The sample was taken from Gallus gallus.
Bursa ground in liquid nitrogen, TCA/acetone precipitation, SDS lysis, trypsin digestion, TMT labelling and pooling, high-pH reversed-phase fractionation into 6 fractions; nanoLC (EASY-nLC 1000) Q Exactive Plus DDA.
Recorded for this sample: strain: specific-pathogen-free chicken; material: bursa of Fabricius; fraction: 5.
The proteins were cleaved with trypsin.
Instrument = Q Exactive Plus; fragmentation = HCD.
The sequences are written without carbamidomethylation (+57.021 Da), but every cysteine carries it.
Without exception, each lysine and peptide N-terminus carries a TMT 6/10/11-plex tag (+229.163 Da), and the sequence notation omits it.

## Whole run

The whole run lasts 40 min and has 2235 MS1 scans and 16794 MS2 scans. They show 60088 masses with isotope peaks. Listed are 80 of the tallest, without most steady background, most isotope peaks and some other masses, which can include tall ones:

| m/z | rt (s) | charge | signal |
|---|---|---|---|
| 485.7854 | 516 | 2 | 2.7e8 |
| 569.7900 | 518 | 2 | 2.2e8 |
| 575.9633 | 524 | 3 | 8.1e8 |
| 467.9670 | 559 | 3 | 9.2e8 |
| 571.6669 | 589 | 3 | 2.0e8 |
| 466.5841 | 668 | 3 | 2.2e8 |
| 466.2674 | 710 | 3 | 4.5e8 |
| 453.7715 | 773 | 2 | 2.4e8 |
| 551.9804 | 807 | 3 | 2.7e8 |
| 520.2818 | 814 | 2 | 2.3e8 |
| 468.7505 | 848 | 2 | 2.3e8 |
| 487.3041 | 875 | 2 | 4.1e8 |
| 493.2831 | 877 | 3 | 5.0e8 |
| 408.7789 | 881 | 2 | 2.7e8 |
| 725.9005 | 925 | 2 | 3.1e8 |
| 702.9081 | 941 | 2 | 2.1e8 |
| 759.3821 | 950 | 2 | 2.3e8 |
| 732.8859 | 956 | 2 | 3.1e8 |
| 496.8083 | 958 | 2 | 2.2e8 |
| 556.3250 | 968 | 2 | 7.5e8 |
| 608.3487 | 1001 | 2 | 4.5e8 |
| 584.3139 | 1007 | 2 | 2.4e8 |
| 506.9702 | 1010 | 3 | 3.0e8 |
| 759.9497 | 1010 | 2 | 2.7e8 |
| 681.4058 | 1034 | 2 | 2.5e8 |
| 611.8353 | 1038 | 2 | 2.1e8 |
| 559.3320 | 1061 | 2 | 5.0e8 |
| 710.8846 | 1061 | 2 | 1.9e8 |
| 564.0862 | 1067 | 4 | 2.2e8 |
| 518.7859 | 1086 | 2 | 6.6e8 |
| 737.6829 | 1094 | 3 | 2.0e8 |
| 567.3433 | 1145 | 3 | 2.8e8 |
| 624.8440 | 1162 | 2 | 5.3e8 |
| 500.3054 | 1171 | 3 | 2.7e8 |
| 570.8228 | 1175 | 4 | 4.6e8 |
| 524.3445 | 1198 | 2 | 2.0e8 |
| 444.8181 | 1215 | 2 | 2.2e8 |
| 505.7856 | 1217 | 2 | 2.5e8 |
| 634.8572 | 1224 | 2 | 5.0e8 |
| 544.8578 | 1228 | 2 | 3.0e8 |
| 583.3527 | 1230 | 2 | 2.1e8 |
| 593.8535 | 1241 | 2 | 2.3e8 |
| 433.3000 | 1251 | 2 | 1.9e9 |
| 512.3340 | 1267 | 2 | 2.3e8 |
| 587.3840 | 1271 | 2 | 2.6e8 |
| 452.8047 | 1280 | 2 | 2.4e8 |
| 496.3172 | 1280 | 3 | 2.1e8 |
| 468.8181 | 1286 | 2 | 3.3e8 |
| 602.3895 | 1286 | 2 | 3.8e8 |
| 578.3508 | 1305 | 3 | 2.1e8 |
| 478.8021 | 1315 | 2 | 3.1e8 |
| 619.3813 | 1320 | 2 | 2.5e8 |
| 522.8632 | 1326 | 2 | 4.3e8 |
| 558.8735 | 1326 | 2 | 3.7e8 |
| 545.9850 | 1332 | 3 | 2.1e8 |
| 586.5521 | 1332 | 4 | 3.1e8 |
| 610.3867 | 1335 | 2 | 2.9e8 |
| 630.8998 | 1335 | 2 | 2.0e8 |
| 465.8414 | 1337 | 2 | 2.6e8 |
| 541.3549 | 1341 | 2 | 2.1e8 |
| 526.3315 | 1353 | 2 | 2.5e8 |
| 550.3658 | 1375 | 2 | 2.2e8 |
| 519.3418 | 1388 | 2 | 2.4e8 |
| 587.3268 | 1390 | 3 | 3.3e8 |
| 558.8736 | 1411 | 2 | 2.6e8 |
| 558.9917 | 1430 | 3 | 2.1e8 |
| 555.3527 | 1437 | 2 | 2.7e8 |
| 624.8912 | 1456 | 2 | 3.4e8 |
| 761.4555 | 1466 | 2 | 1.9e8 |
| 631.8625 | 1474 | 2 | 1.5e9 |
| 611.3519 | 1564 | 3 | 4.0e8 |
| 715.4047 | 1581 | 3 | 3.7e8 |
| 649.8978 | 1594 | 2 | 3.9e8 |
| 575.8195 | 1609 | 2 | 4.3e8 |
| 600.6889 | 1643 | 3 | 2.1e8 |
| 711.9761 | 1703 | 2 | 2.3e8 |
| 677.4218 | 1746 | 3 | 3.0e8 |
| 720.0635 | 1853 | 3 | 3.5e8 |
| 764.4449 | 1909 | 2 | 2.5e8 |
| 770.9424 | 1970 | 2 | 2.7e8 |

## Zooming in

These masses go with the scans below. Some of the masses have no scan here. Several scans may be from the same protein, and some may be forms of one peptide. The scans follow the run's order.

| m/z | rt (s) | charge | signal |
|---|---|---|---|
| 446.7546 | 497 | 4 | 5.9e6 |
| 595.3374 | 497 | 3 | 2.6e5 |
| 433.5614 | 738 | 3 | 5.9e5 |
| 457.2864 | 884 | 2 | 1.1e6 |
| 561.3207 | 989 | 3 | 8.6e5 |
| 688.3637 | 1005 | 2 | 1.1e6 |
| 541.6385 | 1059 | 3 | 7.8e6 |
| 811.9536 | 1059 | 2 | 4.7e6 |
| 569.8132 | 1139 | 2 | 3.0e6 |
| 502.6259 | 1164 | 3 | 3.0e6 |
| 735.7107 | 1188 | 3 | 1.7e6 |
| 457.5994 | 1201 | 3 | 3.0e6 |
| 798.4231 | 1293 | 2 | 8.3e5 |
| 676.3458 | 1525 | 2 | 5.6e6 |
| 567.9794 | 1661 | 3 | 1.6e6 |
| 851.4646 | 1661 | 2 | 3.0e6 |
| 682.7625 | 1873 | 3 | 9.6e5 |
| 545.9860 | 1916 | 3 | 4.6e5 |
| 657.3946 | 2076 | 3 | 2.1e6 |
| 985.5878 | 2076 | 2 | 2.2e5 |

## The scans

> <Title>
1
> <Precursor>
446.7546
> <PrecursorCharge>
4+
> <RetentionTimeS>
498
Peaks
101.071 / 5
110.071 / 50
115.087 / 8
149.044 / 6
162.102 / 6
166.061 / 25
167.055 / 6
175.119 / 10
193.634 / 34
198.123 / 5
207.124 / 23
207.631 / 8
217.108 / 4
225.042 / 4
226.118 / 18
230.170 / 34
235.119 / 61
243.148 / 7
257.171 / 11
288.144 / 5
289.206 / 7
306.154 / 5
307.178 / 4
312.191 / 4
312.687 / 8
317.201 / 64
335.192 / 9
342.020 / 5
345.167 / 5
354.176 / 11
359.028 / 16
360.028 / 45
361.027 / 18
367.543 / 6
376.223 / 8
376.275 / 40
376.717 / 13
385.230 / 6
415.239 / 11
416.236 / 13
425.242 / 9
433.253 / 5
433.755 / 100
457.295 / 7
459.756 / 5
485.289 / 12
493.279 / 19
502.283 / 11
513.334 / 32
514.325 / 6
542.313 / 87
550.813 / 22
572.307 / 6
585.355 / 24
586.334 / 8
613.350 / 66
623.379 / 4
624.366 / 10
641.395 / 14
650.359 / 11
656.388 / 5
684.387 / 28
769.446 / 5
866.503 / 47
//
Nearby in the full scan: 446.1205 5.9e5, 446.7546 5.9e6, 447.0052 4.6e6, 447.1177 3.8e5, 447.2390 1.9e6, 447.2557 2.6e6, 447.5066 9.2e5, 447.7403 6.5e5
Fragment assignments: y1 +K at 376.275 | y2 +H at 513.334 | y2²⁺ at 257.171 | y3 +Q at 641.395 | y4 +Q at 769.446 | y4²⁺ at 385.230 | y5 +P at 866.503 | y5²⁺ at 433.755 | y6²⁺ +H at 502.283 | y6³⁺ at 335.192 | y7²⁺ +P at 550.813 | y7³⁺ at 367.543 | y8²⁺ +A at 586.334 | y10²⁺ +GA at 650.359 | b1 +S at 317.201 | b3 +PA at 485.289 | b4 +G at 542.313 | b5 +A at 613.350 | b6 +A at 684.387 | b8²⁺ +PH at 459.756 | b10²⁺ +PQ at 572.307 | y3-H2O at 623.379 | y3-NH3 at 624.366 | y3-NH3²⁺ at 312.687 | y4-NH3²⁺ at 376.717 | y5-NH3²⁺ at 425.242 | a1 at 289.206 | a3 at 457.295 | a5 at 585.355 | a6 at 656.388 | int(PQ-CO) at 198.123 | int(PH-CO) at 207.124 | int(PQ) at 226.118 | int(PH) at 235.119 | int(APH) at 306.154 | int(PQQ) at 354.176 | imm(Q) at 101.071 | imm(H) at 110.071 | whole tag at 230.170
Best hit: SPAGAAPHPQQHK (prob. 99%)

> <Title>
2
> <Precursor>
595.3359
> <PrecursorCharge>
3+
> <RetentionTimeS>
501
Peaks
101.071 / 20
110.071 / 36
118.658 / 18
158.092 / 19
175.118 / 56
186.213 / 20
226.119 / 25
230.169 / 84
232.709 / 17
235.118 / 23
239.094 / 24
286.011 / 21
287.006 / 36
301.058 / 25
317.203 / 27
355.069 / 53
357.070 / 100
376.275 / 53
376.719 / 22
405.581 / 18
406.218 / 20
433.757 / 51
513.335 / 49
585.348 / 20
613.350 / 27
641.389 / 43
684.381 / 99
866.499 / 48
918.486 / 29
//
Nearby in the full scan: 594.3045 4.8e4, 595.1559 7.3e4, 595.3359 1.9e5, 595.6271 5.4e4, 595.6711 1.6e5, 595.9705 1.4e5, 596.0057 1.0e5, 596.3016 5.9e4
The same neutral mass as scan 1, in a different charge state and at about the same time. Recurring here: that scan's b1, b5, b6, y1, y2, y3, y5 and y5²⁺.
Fragment assignments: y1 +K at 376.275 | y2 +H at 513.335 | y3 +Q at 641.389 | y5 +PQ at 866.499 | y5²⁺ at 433.757 | b1 +S at 317.203 | b5 at 613.350 | b6 +A at 684.381 | b8 +PH at 918.486 | y4-NH3²⁺ at 376.719 | int(PQ) at 226.119 | int(PH) at 235.118 | imm(Q) at 101.071 | imm(H) at 110.071 | whole tag at 230.169
Best hit: SPAGAAPHPQQHK (prob. 99%)

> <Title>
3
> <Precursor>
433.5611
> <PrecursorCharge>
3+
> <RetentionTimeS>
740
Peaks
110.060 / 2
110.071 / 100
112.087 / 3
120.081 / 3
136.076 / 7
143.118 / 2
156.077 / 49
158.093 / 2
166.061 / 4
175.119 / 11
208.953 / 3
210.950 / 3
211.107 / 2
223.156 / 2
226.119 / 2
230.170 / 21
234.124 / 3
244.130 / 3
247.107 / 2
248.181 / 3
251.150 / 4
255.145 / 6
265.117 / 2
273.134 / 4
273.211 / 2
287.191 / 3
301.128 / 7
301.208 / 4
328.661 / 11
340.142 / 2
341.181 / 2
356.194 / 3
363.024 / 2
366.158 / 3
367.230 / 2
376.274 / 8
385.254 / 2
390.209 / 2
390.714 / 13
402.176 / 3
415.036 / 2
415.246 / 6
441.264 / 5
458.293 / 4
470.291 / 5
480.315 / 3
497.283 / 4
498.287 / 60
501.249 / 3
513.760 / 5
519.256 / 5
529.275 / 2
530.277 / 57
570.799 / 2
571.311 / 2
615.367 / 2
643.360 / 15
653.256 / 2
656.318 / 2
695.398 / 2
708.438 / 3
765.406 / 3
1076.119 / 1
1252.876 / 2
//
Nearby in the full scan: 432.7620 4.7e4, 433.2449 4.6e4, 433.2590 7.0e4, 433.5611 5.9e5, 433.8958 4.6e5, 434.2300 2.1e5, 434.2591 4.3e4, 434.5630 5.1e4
Fragment assignments: no ion series assigned
Best hit: not identified

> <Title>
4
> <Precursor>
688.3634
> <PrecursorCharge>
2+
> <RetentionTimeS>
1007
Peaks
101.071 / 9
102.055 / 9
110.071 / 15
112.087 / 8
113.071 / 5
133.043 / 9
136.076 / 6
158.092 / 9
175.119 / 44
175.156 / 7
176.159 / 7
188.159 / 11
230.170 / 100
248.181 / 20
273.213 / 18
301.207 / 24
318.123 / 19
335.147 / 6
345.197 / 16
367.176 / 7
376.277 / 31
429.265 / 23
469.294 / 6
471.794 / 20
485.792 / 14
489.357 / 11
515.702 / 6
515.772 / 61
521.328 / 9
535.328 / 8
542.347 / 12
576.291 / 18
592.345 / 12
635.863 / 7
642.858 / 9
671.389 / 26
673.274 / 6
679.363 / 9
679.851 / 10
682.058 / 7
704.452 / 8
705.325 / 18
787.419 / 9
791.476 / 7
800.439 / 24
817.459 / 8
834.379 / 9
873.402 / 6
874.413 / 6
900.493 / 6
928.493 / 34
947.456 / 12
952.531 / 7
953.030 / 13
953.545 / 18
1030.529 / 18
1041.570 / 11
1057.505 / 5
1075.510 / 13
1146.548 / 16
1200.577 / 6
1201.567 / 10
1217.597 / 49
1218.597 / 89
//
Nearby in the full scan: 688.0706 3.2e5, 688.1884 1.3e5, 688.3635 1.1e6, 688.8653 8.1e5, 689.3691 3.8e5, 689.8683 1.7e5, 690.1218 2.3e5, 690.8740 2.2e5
Fragment assignments: y1 +R at 175.119 | y2 +C at 335.147 | y4 +QL at 576.291 | y5 +E at 705.325 | y6 +E at 834.379 | y7 +L at 947.456 | y8 +Q at 1075.510 | b1 +A at 301.207 | b2 +Q at 429.265 | b3 +L at 542.347 | b4 +E at 671.389 | b5 +E at 800.439 | b6 +Q at 928.493 | b7 +L at 1041.570 | y1-NH3 at 158.092 | y2-NH3 at 318.123 | y8-H2O at 1057.505 | a1 at 273.213 | a6 at 900.493 | p-H2O²⁺ at 679.363 | p-NH3²⁺ at 679.851 | imm(Q) at 101.071 | imm(E) at 102.055 | imm(R-NH3) at 112.087 | imm(C(cam)) at 133.043 | whole tag at 230.170
Best hit: AQLEEQLCR (prob. 99%)

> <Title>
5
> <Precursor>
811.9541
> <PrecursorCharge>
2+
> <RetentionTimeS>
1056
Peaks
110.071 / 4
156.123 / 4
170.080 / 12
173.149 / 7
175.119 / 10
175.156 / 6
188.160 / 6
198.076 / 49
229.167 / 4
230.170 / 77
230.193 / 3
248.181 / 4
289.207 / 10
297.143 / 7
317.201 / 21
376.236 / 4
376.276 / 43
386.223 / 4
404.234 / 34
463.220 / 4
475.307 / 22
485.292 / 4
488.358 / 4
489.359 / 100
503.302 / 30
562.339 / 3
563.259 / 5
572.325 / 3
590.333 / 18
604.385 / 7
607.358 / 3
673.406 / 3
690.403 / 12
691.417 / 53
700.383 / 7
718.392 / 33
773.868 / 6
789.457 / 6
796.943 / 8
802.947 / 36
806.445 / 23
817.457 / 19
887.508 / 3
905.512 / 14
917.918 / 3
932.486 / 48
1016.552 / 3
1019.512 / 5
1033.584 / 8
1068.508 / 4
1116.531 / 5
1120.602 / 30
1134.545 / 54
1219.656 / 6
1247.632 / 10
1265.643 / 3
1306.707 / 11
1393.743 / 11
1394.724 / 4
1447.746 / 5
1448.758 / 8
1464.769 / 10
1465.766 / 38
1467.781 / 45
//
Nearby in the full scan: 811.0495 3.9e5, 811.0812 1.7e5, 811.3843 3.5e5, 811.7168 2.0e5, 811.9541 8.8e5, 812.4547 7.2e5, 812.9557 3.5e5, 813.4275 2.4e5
Fragment assignments: y1 +K at 376.276 | y2 +L at 489.359 | y3 +D at 604.385 | y4 +S at 691.417 | y5 +D at 806.445 | y6 +V at 905.512 | y8 +SQ at 1120.602 | y10 +SV at 1306.707 | b1 +S at 317.201 | b2 +S at 404.234 | b3 +V at 503.302 | b4 +S at 590.333 | b5 +Q at 718.392 | b6 +V at 817.457 | b7 +D at 932.486 | b8 +S at 1019.512 | b9 +D at 1134.545 | b10 +L at 1247.632 | y4-H2O at 673.406 | y6-H2O at 887.508 | y7-NH3 at 1016.552 | b2-H2O at 386.223 | b3-H2O at 485.292 | b4-H2O at 572.325 | b5-H2O at 700.383 | b9-H2O at 1116.531 | a1 at 289.207 | a2 at 376.236 | a3 at 475.307 | a4 at 562.339 | p-H2O²⁺ at 802.947 | whole tag at 230.170
Best hit: SSVSQVDSDLK (prob. 99%)

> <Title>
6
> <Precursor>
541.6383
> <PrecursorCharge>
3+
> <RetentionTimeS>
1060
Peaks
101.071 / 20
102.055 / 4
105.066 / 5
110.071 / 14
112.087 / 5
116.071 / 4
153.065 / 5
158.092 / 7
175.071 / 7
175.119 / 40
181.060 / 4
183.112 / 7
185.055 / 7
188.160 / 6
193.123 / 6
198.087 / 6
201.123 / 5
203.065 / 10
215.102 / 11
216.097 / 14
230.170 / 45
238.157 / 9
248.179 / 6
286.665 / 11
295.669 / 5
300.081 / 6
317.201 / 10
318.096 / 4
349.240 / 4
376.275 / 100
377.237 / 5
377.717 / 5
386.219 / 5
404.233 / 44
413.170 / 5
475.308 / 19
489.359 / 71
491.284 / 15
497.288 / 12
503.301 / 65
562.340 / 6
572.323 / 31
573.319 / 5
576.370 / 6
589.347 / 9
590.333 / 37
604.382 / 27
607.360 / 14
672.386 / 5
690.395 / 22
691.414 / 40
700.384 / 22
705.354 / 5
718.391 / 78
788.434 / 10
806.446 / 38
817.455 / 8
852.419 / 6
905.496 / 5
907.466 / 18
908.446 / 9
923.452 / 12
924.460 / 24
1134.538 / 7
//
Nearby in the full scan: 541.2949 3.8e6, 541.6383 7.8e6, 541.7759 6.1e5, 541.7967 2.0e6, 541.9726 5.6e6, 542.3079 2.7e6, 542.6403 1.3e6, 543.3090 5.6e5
The same neutral mass as scan 5, in a different charge state and at about the same time. Recurring here: that scan's b5, b6, b9, y1, y2, y3, y4 and y5.
Fragment assignments: y1 +K at 376.275 | y2 +L at 489.359 | y3 +D at 604.382 | y4 +S at 691.414 | y5 +D at 806.446 | b1 +S at 317.201 | b2 +S at 404.233 | b3 +V at 503.301 | b4 +S at 590.333 | b5 +Q at 718.391 | b6 +V at 817.455 | b9 +DSD at 1134.538 | y5-H2O at 788.434 | b2-H2O at 386.219 | b4-H2O at 572.323 | b5-H2O at 700.384 | a3 at 475.308 | a4 at 562.340 | a5 at 690.395 | int(DS-CO) at 175.071 | int(DS-H2O) at 185.055 | int(SQ-H2O) at 198.087 | int(DS) at 203.065 | int(VD) at 215.102 | int(SQ) at 216.097 | imm(Q) at 101.071 | whole tag at 230.170
Best hit: SSVSQVDSDLK (prob. 99%)

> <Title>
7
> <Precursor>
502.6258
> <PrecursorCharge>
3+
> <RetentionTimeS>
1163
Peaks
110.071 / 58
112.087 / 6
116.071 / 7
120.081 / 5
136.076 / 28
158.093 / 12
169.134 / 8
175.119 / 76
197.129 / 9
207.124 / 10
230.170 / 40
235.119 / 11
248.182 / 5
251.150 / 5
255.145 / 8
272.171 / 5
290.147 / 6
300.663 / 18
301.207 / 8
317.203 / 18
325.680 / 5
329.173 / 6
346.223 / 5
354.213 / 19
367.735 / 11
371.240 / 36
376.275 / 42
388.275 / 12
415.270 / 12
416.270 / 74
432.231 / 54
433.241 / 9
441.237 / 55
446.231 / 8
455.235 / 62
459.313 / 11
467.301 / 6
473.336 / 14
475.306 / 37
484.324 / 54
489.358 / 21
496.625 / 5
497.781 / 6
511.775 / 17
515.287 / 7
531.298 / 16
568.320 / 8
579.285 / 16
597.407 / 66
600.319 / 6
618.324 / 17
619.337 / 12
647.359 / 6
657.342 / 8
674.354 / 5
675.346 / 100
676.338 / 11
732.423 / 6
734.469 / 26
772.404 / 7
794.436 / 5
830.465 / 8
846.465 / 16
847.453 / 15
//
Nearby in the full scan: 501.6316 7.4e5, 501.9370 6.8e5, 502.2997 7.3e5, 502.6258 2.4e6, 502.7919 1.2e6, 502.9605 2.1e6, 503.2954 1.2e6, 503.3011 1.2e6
Fragment assignments: y1 +R at 175.119 | y3 +PV at 371.240 | y4 +L at 484.324 | y5 +L at 597.407 | y6 +H at 734.469 | y6²⁺ at 367.735 | y7²⁺ +P at 416.270 | b1 +S at 317.203 | b2 +D at 432.231 | b3 +V at 531.298 | b4 +S at 618.324 | b5 +G at 675.346 | b6 +P at 772.404 | b7²⁺ +H at 455.235 | b8²⁺ +L at 511.775 | b9²⁺ +L at 568.320 | y1-NH3 at 158.093 | y3-NH3 at 354.213 | y4-NH3 at 467.301 | b4-H2O at 600.319 | b5-H2O at 657.342 | b7-H2O²⁺ at 446.231 | a5 at 647.359 | p-H2O³⁺ at 496.625 | int(PV-CO) at 169.134 | int(PV) at 197.129 | int(PH-CO) at 207.124 | int(PH) at 235.119 | int(HL) at 251.150 | imm(H) at 110.071 | imm(R-NH3) at 112.087 | whole tag at 230.170
Best hit: SDVSGPHLLPVR (prob. 99%)

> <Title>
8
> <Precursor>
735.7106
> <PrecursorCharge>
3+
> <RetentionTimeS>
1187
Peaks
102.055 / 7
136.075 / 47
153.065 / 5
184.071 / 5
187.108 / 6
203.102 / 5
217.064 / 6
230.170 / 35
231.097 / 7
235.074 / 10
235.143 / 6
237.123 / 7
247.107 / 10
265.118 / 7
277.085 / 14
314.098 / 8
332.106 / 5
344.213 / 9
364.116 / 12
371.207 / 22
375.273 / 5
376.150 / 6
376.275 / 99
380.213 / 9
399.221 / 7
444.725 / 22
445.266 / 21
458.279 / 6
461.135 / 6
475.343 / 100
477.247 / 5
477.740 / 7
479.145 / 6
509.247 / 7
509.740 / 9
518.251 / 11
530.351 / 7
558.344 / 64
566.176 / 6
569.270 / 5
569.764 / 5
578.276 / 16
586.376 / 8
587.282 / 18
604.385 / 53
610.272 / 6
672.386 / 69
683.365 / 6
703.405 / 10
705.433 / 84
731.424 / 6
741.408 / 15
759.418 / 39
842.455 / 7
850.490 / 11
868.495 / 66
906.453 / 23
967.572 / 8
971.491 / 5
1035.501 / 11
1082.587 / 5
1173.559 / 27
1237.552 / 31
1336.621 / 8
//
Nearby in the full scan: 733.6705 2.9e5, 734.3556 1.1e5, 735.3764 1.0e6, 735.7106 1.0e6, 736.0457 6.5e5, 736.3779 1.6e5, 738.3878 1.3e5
Fragment assignments: y1 +K at 376.275 | y2 +V at 475.343 | y3 +E at 604.385 | y4 +T at 705.433 | y5 +Y at 868.495 | y6 +V at 967.572 | y7 +D at 1082.587 | b1 +N at 344.213 | b3 +TI at 558.344 | b4 +N at 672.386 | b5 +S at 759.418 | b6 +M(+15.99) at 906.453 | b7 +E at 1035.501 | b9 +SD at 1237.552 | b10 +V at 1336.621 | y3-H2O at 586.376 | y5-H2O at 850.490 | b5-H2O at 741.408 | b6-CH4SO at 842.455 | b7-CH4SO at 971.491 | b9-CH4SO at 1173.559 | a3 at 530.351 | a5 at 731.424 | int(TE-CO) at 203.102 | int(SM(+15.99)-H2O) at 217.064 | int(TE) at 231.097 | int(SM(+15.99)) at 235.074 | int(YT-CO) at 237.123 | int(YT-H2O) at 247.107 | int(YT) at 265.118 | int(M(+15.99)E) at 277.085 | int(ESD-H2O) at 314.098 | int(ESD) at 332.106 | int(SM(+15.99)E) at 364.116 | int(M(+15.99)ESD) at 479.145 | imm(E) at 102.055 | imm(Y) at 136.075 | whole tag at 230.170
Best hit: NTINSM(+15.99)ESDVYTEVK as its M+1 isotope (prob. 99%)

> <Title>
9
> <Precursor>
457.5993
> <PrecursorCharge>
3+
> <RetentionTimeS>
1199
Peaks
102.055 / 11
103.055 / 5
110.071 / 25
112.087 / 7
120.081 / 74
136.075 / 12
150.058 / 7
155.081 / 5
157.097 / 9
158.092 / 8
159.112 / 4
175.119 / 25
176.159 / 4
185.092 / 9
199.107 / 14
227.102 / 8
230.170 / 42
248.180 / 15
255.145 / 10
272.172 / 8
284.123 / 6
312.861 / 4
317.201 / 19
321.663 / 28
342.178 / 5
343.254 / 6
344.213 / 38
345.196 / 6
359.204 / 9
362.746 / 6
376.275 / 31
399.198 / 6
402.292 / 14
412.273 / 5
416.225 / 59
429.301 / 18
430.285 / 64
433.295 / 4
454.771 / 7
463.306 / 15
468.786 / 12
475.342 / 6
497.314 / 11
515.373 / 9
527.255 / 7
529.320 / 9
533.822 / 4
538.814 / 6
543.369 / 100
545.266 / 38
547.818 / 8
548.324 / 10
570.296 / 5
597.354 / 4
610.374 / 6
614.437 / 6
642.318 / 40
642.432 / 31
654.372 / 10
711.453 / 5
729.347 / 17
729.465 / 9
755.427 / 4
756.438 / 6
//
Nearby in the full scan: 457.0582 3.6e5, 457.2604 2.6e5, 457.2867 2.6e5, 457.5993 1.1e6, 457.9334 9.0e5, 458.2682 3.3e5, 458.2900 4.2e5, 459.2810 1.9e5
Fragment assignments: y1 +R at 175.119 | y3 +PS at 359.204 | y4 +G at 416.225 | y5 +E at 545.266 | y6 +P at 642.318 | y6²⁺ at 321.663 | y7 +S at 729.347 | b1 +S at 317.201 | b2 +I at 430.285 | b3 +L at 543.369 | b4 +V at 642.432 | b5 +S at 729.465 | y1-NH3 at 158.092 | y3-NH3 at 342.178 | y4-NH3 at 399.198 | y5-H2O at 527.255 | b2-H2O at 412.273 | b5-H2O at 711.453 | a2 at 402.292 | a3 at 515.373 | int(GP) at 155.081 | int(SP-CO) at 157.097 | int(SP) at 185.092 | int(PE-CO) at 199.107 | int(PE) at 227.102 | int(PEG) at 284.123 | imm(E) at 102.055 | imm(R-NH3) at 112.087 | whole tag at 230.170
Best hit: SILVSPEGPSR (prob. 98%)

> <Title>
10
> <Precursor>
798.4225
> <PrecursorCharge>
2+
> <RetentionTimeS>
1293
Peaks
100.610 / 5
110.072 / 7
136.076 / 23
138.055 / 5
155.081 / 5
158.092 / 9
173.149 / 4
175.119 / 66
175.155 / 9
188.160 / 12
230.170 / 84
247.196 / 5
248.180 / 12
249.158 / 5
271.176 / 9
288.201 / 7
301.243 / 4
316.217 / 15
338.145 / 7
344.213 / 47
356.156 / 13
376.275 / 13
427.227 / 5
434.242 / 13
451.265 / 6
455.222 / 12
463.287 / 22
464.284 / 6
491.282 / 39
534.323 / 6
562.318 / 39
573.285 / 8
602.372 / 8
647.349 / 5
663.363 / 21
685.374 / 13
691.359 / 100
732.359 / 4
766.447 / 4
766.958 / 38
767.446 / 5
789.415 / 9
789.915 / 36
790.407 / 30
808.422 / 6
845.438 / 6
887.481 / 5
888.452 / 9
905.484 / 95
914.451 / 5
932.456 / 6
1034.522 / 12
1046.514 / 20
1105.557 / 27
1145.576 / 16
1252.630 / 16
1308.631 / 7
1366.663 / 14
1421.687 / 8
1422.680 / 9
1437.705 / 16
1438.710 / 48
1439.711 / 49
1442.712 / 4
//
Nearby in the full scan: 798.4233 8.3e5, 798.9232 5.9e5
Fragment assignments: y1 +R at 175.119 | y2 +L at 288.201 | y3 +Y at 451.265 | y7 at 808.422 | y8 +P at 905.484 | y9 +E at 1034.522 | y10 +A at 1105.557 | y11 +F at 1252.630 | b1 +N at 344.213 | b2 +F at 491.282 | b3 +A at 562.318 | b4 +E at 691.359 | b6 +PG at 845.438 | b7 +S at 932.456 | b8 +N at 1046.514 | b9 +V at 1145.576 | b10 +Y at 1308.631 | y1-NH3 at 158.092 | y2-NH3 at 271.176 | y3-NH3 at 434.242 | y5-NH3 at 647.349 | y8-H2O at 887.481 | y8-NH3 at 888.452 | b7-H2O at 914.451 | a1 at 316.217 | a2 at 463.287 | a3 at 534.323 | a4 at 663.363 | p-H2O²⁺ at 789.415 | p-NH3²⁺ at 789.915 | int(PG) at 155.081 | int(PGSN) at 356.156 | int(PGSNV) at 455.222 | imm(Y) at 136.076 | whole tag at 230.170
Best hit: NFAEPGSNVYLR (prob. 99%)

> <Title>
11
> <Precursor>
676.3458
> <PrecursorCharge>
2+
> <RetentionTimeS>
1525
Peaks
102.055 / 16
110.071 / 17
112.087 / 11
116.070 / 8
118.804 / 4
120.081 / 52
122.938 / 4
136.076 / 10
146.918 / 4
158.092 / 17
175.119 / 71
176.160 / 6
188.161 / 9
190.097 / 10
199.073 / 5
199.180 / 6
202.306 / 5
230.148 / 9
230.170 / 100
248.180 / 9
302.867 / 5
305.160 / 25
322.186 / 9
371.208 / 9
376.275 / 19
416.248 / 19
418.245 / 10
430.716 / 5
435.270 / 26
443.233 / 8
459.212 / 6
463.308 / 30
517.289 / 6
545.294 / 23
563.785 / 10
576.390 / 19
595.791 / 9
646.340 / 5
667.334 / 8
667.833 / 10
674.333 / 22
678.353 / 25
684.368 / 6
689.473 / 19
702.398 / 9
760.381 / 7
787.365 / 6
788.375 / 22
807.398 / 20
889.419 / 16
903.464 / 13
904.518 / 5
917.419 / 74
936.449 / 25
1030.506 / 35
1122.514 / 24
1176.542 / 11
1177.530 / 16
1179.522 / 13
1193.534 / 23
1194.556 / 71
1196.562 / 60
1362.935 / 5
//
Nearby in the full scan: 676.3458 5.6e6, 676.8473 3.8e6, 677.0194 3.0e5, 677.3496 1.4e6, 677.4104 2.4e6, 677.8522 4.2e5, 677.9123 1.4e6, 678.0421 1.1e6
Fragment assignments: y1 +R at 175.119 | y2 +F at 322.186 | y3 +L at 435.270 | y5 +NE at 678.353 | y6 +E at 807.398 | y7 +E at 936.449 | b1 +W at 416.248 | b2 +E at 545.294 | b3 +E at 674.333 | b4 +N at 788.375 | b5 +E at 917.419 | b6 +L at 1030.506 | y1-NH3 at 158.092 | y2-NH3 at 305.160 | y3-NH3 at 418.245 | a2 at 517.289 | a3 at 646.340 | a4 at 760.381 | a5 at 889.419 | p-H2O²⁺ at 667.334 | p-NH3²⁺ at 667.833 | imm(E) at 102.055 | imm(R-NH3) at 112.087 | imm(F) at 120.081 | whole tag at 230.170
Best hit: WEENELFR (prob. 99%)

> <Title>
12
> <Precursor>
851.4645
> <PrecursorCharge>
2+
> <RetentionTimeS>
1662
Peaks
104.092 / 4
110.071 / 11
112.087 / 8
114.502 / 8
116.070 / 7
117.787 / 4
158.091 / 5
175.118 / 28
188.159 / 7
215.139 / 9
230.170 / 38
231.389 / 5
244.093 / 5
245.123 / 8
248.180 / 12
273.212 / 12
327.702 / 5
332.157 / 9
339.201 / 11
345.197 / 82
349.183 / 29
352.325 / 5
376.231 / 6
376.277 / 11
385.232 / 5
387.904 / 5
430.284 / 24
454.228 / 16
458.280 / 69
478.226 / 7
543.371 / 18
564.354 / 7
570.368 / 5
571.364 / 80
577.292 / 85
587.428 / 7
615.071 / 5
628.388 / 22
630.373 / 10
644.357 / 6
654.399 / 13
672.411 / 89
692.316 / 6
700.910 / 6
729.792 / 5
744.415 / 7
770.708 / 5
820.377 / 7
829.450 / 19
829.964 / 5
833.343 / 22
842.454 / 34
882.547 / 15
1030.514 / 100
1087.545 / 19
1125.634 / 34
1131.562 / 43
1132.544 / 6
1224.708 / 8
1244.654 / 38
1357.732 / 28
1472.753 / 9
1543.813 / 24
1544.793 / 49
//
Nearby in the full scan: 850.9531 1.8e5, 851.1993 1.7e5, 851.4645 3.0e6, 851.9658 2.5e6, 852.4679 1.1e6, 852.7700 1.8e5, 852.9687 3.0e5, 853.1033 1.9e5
Fragment assignments: y1 +R at 175.118 | y3 +SS at 349.183 | y4 +E at 478.226 | y5 +V at 577.292 | y6 +D at 692.316 | y7 +Q at 820.377 | y9 +PI at 1030.514 | y10 +T at 1131.562 | y11 +L at 1244.654 | y12 +L at 1357.732 | b1 +D at 345.197 | b2 +L at 458.280 | b3 +L at 571.364 | b4 +T at 672.411 | b6 +PI at 882.547 | b8 +QD at 1125.634 | b9 +V at 1224.708 | y1-NH3 at 158.091 | y2-NH3 at 245.123 | y3-NH3 at 332.157 | b4-H2O at 654.399 | a2 at 430.284 | a3 at 543.371 | p-H2O²⁺ at 842.454 | int(LT) at 215.139 | int(QD) at 244.093 | int(PIQ) at 339.201 | int(PIQD) at 454.228 | imm(R-NH3) at 112.087 | whole tag at 230.170
Best hit: DLLTPIQDVESSR (prob. 99%)

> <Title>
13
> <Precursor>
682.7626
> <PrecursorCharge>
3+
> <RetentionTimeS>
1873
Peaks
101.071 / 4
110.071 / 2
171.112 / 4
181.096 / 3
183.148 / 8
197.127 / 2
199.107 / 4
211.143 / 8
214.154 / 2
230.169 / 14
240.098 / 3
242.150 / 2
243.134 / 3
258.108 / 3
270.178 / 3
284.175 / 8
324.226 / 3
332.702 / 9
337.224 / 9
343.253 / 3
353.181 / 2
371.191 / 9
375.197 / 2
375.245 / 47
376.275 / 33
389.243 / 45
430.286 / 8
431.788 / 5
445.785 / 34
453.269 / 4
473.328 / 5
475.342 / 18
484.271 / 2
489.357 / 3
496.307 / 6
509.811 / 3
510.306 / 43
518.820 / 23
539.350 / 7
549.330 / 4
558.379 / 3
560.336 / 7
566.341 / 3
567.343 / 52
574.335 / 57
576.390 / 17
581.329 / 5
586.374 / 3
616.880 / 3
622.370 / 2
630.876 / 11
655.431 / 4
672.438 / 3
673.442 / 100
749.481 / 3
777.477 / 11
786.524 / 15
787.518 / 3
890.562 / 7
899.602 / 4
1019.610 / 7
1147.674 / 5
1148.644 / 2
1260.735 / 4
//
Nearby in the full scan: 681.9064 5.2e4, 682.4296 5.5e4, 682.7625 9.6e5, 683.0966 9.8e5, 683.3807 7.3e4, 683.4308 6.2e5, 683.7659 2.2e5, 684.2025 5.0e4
Fragment assignments: y1 +K at 376.275 | y2 +V at 475.342 | y3 +T at 576.390 | y4 +P at 673.442 | y4²⁺ at 337.224 | y5 +L at 786.524 | y6 +L at 899.602 | b1 +L at 343.253 | b2 +S at 430.286 | b3 +H at 567.343 | b3²⁺ at 284.175 | b4²⁺ +P at 332.702 | b5 +L at 777.477 | b5²⁺ at 389.243 | b6 +L at 890.562 | b6²⁺ at 445.785 | b7 +E at 1019.610 | b7²⁺ at 510.306 | b8²⁺ +Q at 574.335 | b9 +L at 1260.735 | b9²⁺ at 630.876 | y3-H2O at 558.379 | y4-H2O at 655.431 | b3-H2O at 549.330 | b9-NH3²⁺ at 622.370 | a3 at 539.350 | a5 at 749.481 | int(PT-CO) at 171.112 | int(PT-H2O) at 181.096 | int(PL-CO) at 183.148 | int(PT) at 199.107 | int(PL) at 211.143 | int(QL-CO) at 214.154 | int(EQ-H2O) at 240.098 | int(QL) at 242.150 | int(LE) at 243.134 | int(EQ) at 258.108 | int(PLL) at 324.226 | int(LEQ-H2O) at 353.181 | int(LEQ) at 371.191 | int(PLLE) at 453.269 | int(LLEQ) at 484.271 | int(PLLEQ) at 581.329 | imm(Q) at 101.071 | imm(H) at 110.071 | whole tag at 230.169
Best hit: LSHPLLEQLLPTVK (prob. 99%)

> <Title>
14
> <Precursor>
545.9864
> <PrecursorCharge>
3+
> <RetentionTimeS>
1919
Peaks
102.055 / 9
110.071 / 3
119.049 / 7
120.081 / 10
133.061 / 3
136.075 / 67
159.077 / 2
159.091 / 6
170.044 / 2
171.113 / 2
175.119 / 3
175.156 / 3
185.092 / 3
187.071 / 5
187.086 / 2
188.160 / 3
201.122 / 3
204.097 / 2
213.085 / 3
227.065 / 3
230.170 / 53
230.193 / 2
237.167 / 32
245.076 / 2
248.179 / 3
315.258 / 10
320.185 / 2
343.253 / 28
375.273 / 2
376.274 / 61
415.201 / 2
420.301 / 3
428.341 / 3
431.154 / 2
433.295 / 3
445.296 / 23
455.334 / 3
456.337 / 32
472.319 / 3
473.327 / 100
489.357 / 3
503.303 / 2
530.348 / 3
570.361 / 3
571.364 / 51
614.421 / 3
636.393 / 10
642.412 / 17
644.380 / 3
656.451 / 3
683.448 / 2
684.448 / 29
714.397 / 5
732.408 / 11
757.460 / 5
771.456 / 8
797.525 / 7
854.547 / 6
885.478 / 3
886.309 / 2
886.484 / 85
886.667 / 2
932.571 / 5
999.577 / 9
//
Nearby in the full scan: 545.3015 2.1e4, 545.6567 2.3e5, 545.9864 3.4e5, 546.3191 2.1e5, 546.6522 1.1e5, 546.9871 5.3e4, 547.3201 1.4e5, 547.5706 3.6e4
Fragment assignments: y1 +K at 376.274 | y2 +P at 473.327 | y2²⁺ at 237.167 | y3 +Y at 636.393 | b1 +I at 343.253 | b2 +I at 456.337 | b3 +W at 642.412 | b4 +E at 771.456 | b5 +D at 886.484 | b6 +I at 999.577 | a1 at 315.258 | a2 at 428.341 | a3 at 614.421 | int(ED-H2O) at 227.065 | int(ED) at 245.076 | int(WED) at 431.154 | imm(E) at 102.055 | imm(Y) at 136.075 | imm(W) at 159.091 | whole tag at 230.170
Best hit: IIWEDIYPK as its M+1 isotope (prob. 90%)

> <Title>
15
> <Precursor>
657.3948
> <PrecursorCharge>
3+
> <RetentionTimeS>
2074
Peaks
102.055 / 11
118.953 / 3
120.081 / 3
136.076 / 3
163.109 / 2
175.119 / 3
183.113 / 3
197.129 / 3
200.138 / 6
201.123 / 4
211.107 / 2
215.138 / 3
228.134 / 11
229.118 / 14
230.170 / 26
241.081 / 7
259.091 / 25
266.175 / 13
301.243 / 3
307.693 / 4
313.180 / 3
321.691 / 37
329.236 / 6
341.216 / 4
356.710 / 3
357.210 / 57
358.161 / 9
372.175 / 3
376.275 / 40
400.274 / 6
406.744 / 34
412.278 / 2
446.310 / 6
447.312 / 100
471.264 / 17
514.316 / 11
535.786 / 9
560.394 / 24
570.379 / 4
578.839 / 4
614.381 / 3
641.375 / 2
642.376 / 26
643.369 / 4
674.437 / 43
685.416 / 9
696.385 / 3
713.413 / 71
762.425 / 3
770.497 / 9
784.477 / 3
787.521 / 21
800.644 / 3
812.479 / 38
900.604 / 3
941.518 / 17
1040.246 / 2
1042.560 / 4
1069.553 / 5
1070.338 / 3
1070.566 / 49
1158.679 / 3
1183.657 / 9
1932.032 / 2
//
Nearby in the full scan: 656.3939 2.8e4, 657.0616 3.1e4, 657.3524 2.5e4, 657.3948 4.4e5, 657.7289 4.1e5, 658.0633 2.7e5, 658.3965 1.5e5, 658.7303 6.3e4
Fragment assignments: y1 +K at 376.275 | y2 +A at 447.312 | y3 +I at 560.394 | y4 +N at 674.437 | y5 +L at 787.521 | y6 +I at 900.604 | y8 +EE at 1158.679 | b1 +V at 329.236 | b2 +A at 400.274 | b3 +N at 514.316 | b4 +Q at 642.376 | b5 +A at 713.413 | b6 +V at 812.479 | b7 +E at 941.518 | b8 +E at 1070.566 | b9 +I at 1183.657 | y5-NH3 at 770.497 | b5-NH3 at 696.385 | a1 at 301.243 | a4 at 614.381 | a5 at 685.416 | int(LN-CO) at 200.138 | int(VE-CO) at 201.123 | int(VE-H2O) at 211.107 | int(LN) at 228.134 | int(VE) at 229.118 | int(EE-H2O) at 241.081 | int(EE) at 259.091 | int(ILN) at 341.216 | int(VEE) at 358.161 | int(EEI) at 372.175 | imm(E) at 102.055 | whole tag at 230.170
Best hit: VANQAVEEILNIAK (prob. 99%)

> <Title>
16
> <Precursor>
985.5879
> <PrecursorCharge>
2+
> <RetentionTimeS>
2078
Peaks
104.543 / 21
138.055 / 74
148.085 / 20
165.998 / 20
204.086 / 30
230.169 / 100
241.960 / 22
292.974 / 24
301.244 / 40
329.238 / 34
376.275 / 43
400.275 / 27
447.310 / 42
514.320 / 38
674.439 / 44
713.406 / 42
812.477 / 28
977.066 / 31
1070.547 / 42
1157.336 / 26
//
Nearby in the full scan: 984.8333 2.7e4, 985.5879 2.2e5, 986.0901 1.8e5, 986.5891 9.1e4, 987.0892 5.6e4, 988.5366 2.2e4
The same neutral mass as scan 15, at another charge and at about the same time. The peaks in common include that scan's b1, b2, b3, b5, b6, y1, y2 and y4.
Fragment assignments: y1 +K at 376.275 | y2 +A at 447.310 | y4 +NI at 674.439 | b1 +V at 329.238 | b2 +A at 400.275 | b3 +N at 514.320 | b5 +QA at 713.406 | b6 +V at 812.477 | a1 at 301.244 | p-NH3²⁺ at 977.066 | whole tag at 230.169
Best hit: VANQAVEEILNIAK (prob. 99%)

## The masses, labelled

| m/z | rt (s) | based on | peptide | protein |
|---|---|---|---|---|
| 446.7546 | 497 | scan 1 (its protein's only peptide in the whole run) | SPAGAAPHPQQHK | MPLKIP (rests on one peptide) |
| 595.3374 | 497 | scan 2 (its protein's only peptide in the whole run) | SPAGAAPHPQQHK | MPLKIP (rests on one peptide) |
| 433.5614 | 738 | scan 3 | not assigned | - |
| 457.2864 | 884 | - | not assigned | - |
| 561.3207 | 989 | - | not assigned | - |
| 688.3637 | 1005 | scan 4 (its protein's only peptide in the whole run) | AQLEEQLCR | KANK4 (rests on one peptide) |
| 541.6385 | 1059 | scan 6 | SSVSQVDSDLK | Cytoskeleton associated protein 4 (A0A8V0YFA7) |
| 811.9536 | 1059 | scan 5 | SSVSQVDSDLK | Cytoskeleton associated protein 4 (A0A8V0YFA7) |
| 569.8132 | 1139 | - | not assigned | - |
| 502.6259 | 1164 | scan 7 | SDVSGPHLLPVR | NADK2 |
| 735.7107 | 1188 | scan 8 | NTINSM(+15.99)ESDVYTEVK as its M+1 isotope | Cytoskeleton associated protein 4 (A0A8V0YFA7) |
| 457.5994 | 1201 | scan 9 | SILVSPEGPSR | RRP1B protein (Q5F481) |
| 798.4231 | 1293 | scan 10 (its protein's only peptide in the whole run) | NFAEPGSNVYLR | AGL (rests on one peptide) |
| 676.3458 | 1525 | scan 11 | WEENELFR | Cytoskeleton associated protein 4 (A0A8V0YFA7) |
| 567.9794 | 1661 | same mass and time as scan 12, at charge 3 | DLLTPIQDVESSR | KDM3A |
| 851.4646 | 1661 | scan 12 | DLLTPIQDVESSR | KDM3A |
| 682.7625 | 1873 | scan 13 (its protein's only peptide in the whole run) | LSHPLLEQLLPTVK | NCAPG2 (rests on one peptide) |
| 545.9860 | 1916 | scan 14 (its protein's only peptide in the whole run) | IIWEDIYPK as its M+1 isotope | AGL (rests on one peptide) |
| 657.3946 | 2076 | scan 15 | VANQAVEEILNIAK | NADK2 |
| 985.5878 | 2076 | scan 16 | VANQAVEEILNIAK | NADK2 |

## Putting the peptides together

- Scans 5, 6, 8 and 11: 3 peptides of Cytoskeleton associated protein 4 (A0A8V0YFA7). These scans cover residues 138-152, 213-220 and 369-379 of its 430 residues.
- Scans 7, 15 and 16: 2 peptides of NAD kinase 2, mitochondrial (NADK2, A0A8V0YUH5). These scans cover residues 261-272 and 341-354 of its 457 residues.
- Scans 10 and 14: 2 peptides of Glycogen debranching enzyme (AGL, A0A8V0ZQ64). These scans cover residues 287-295 and 469-480 of its 1530 residues.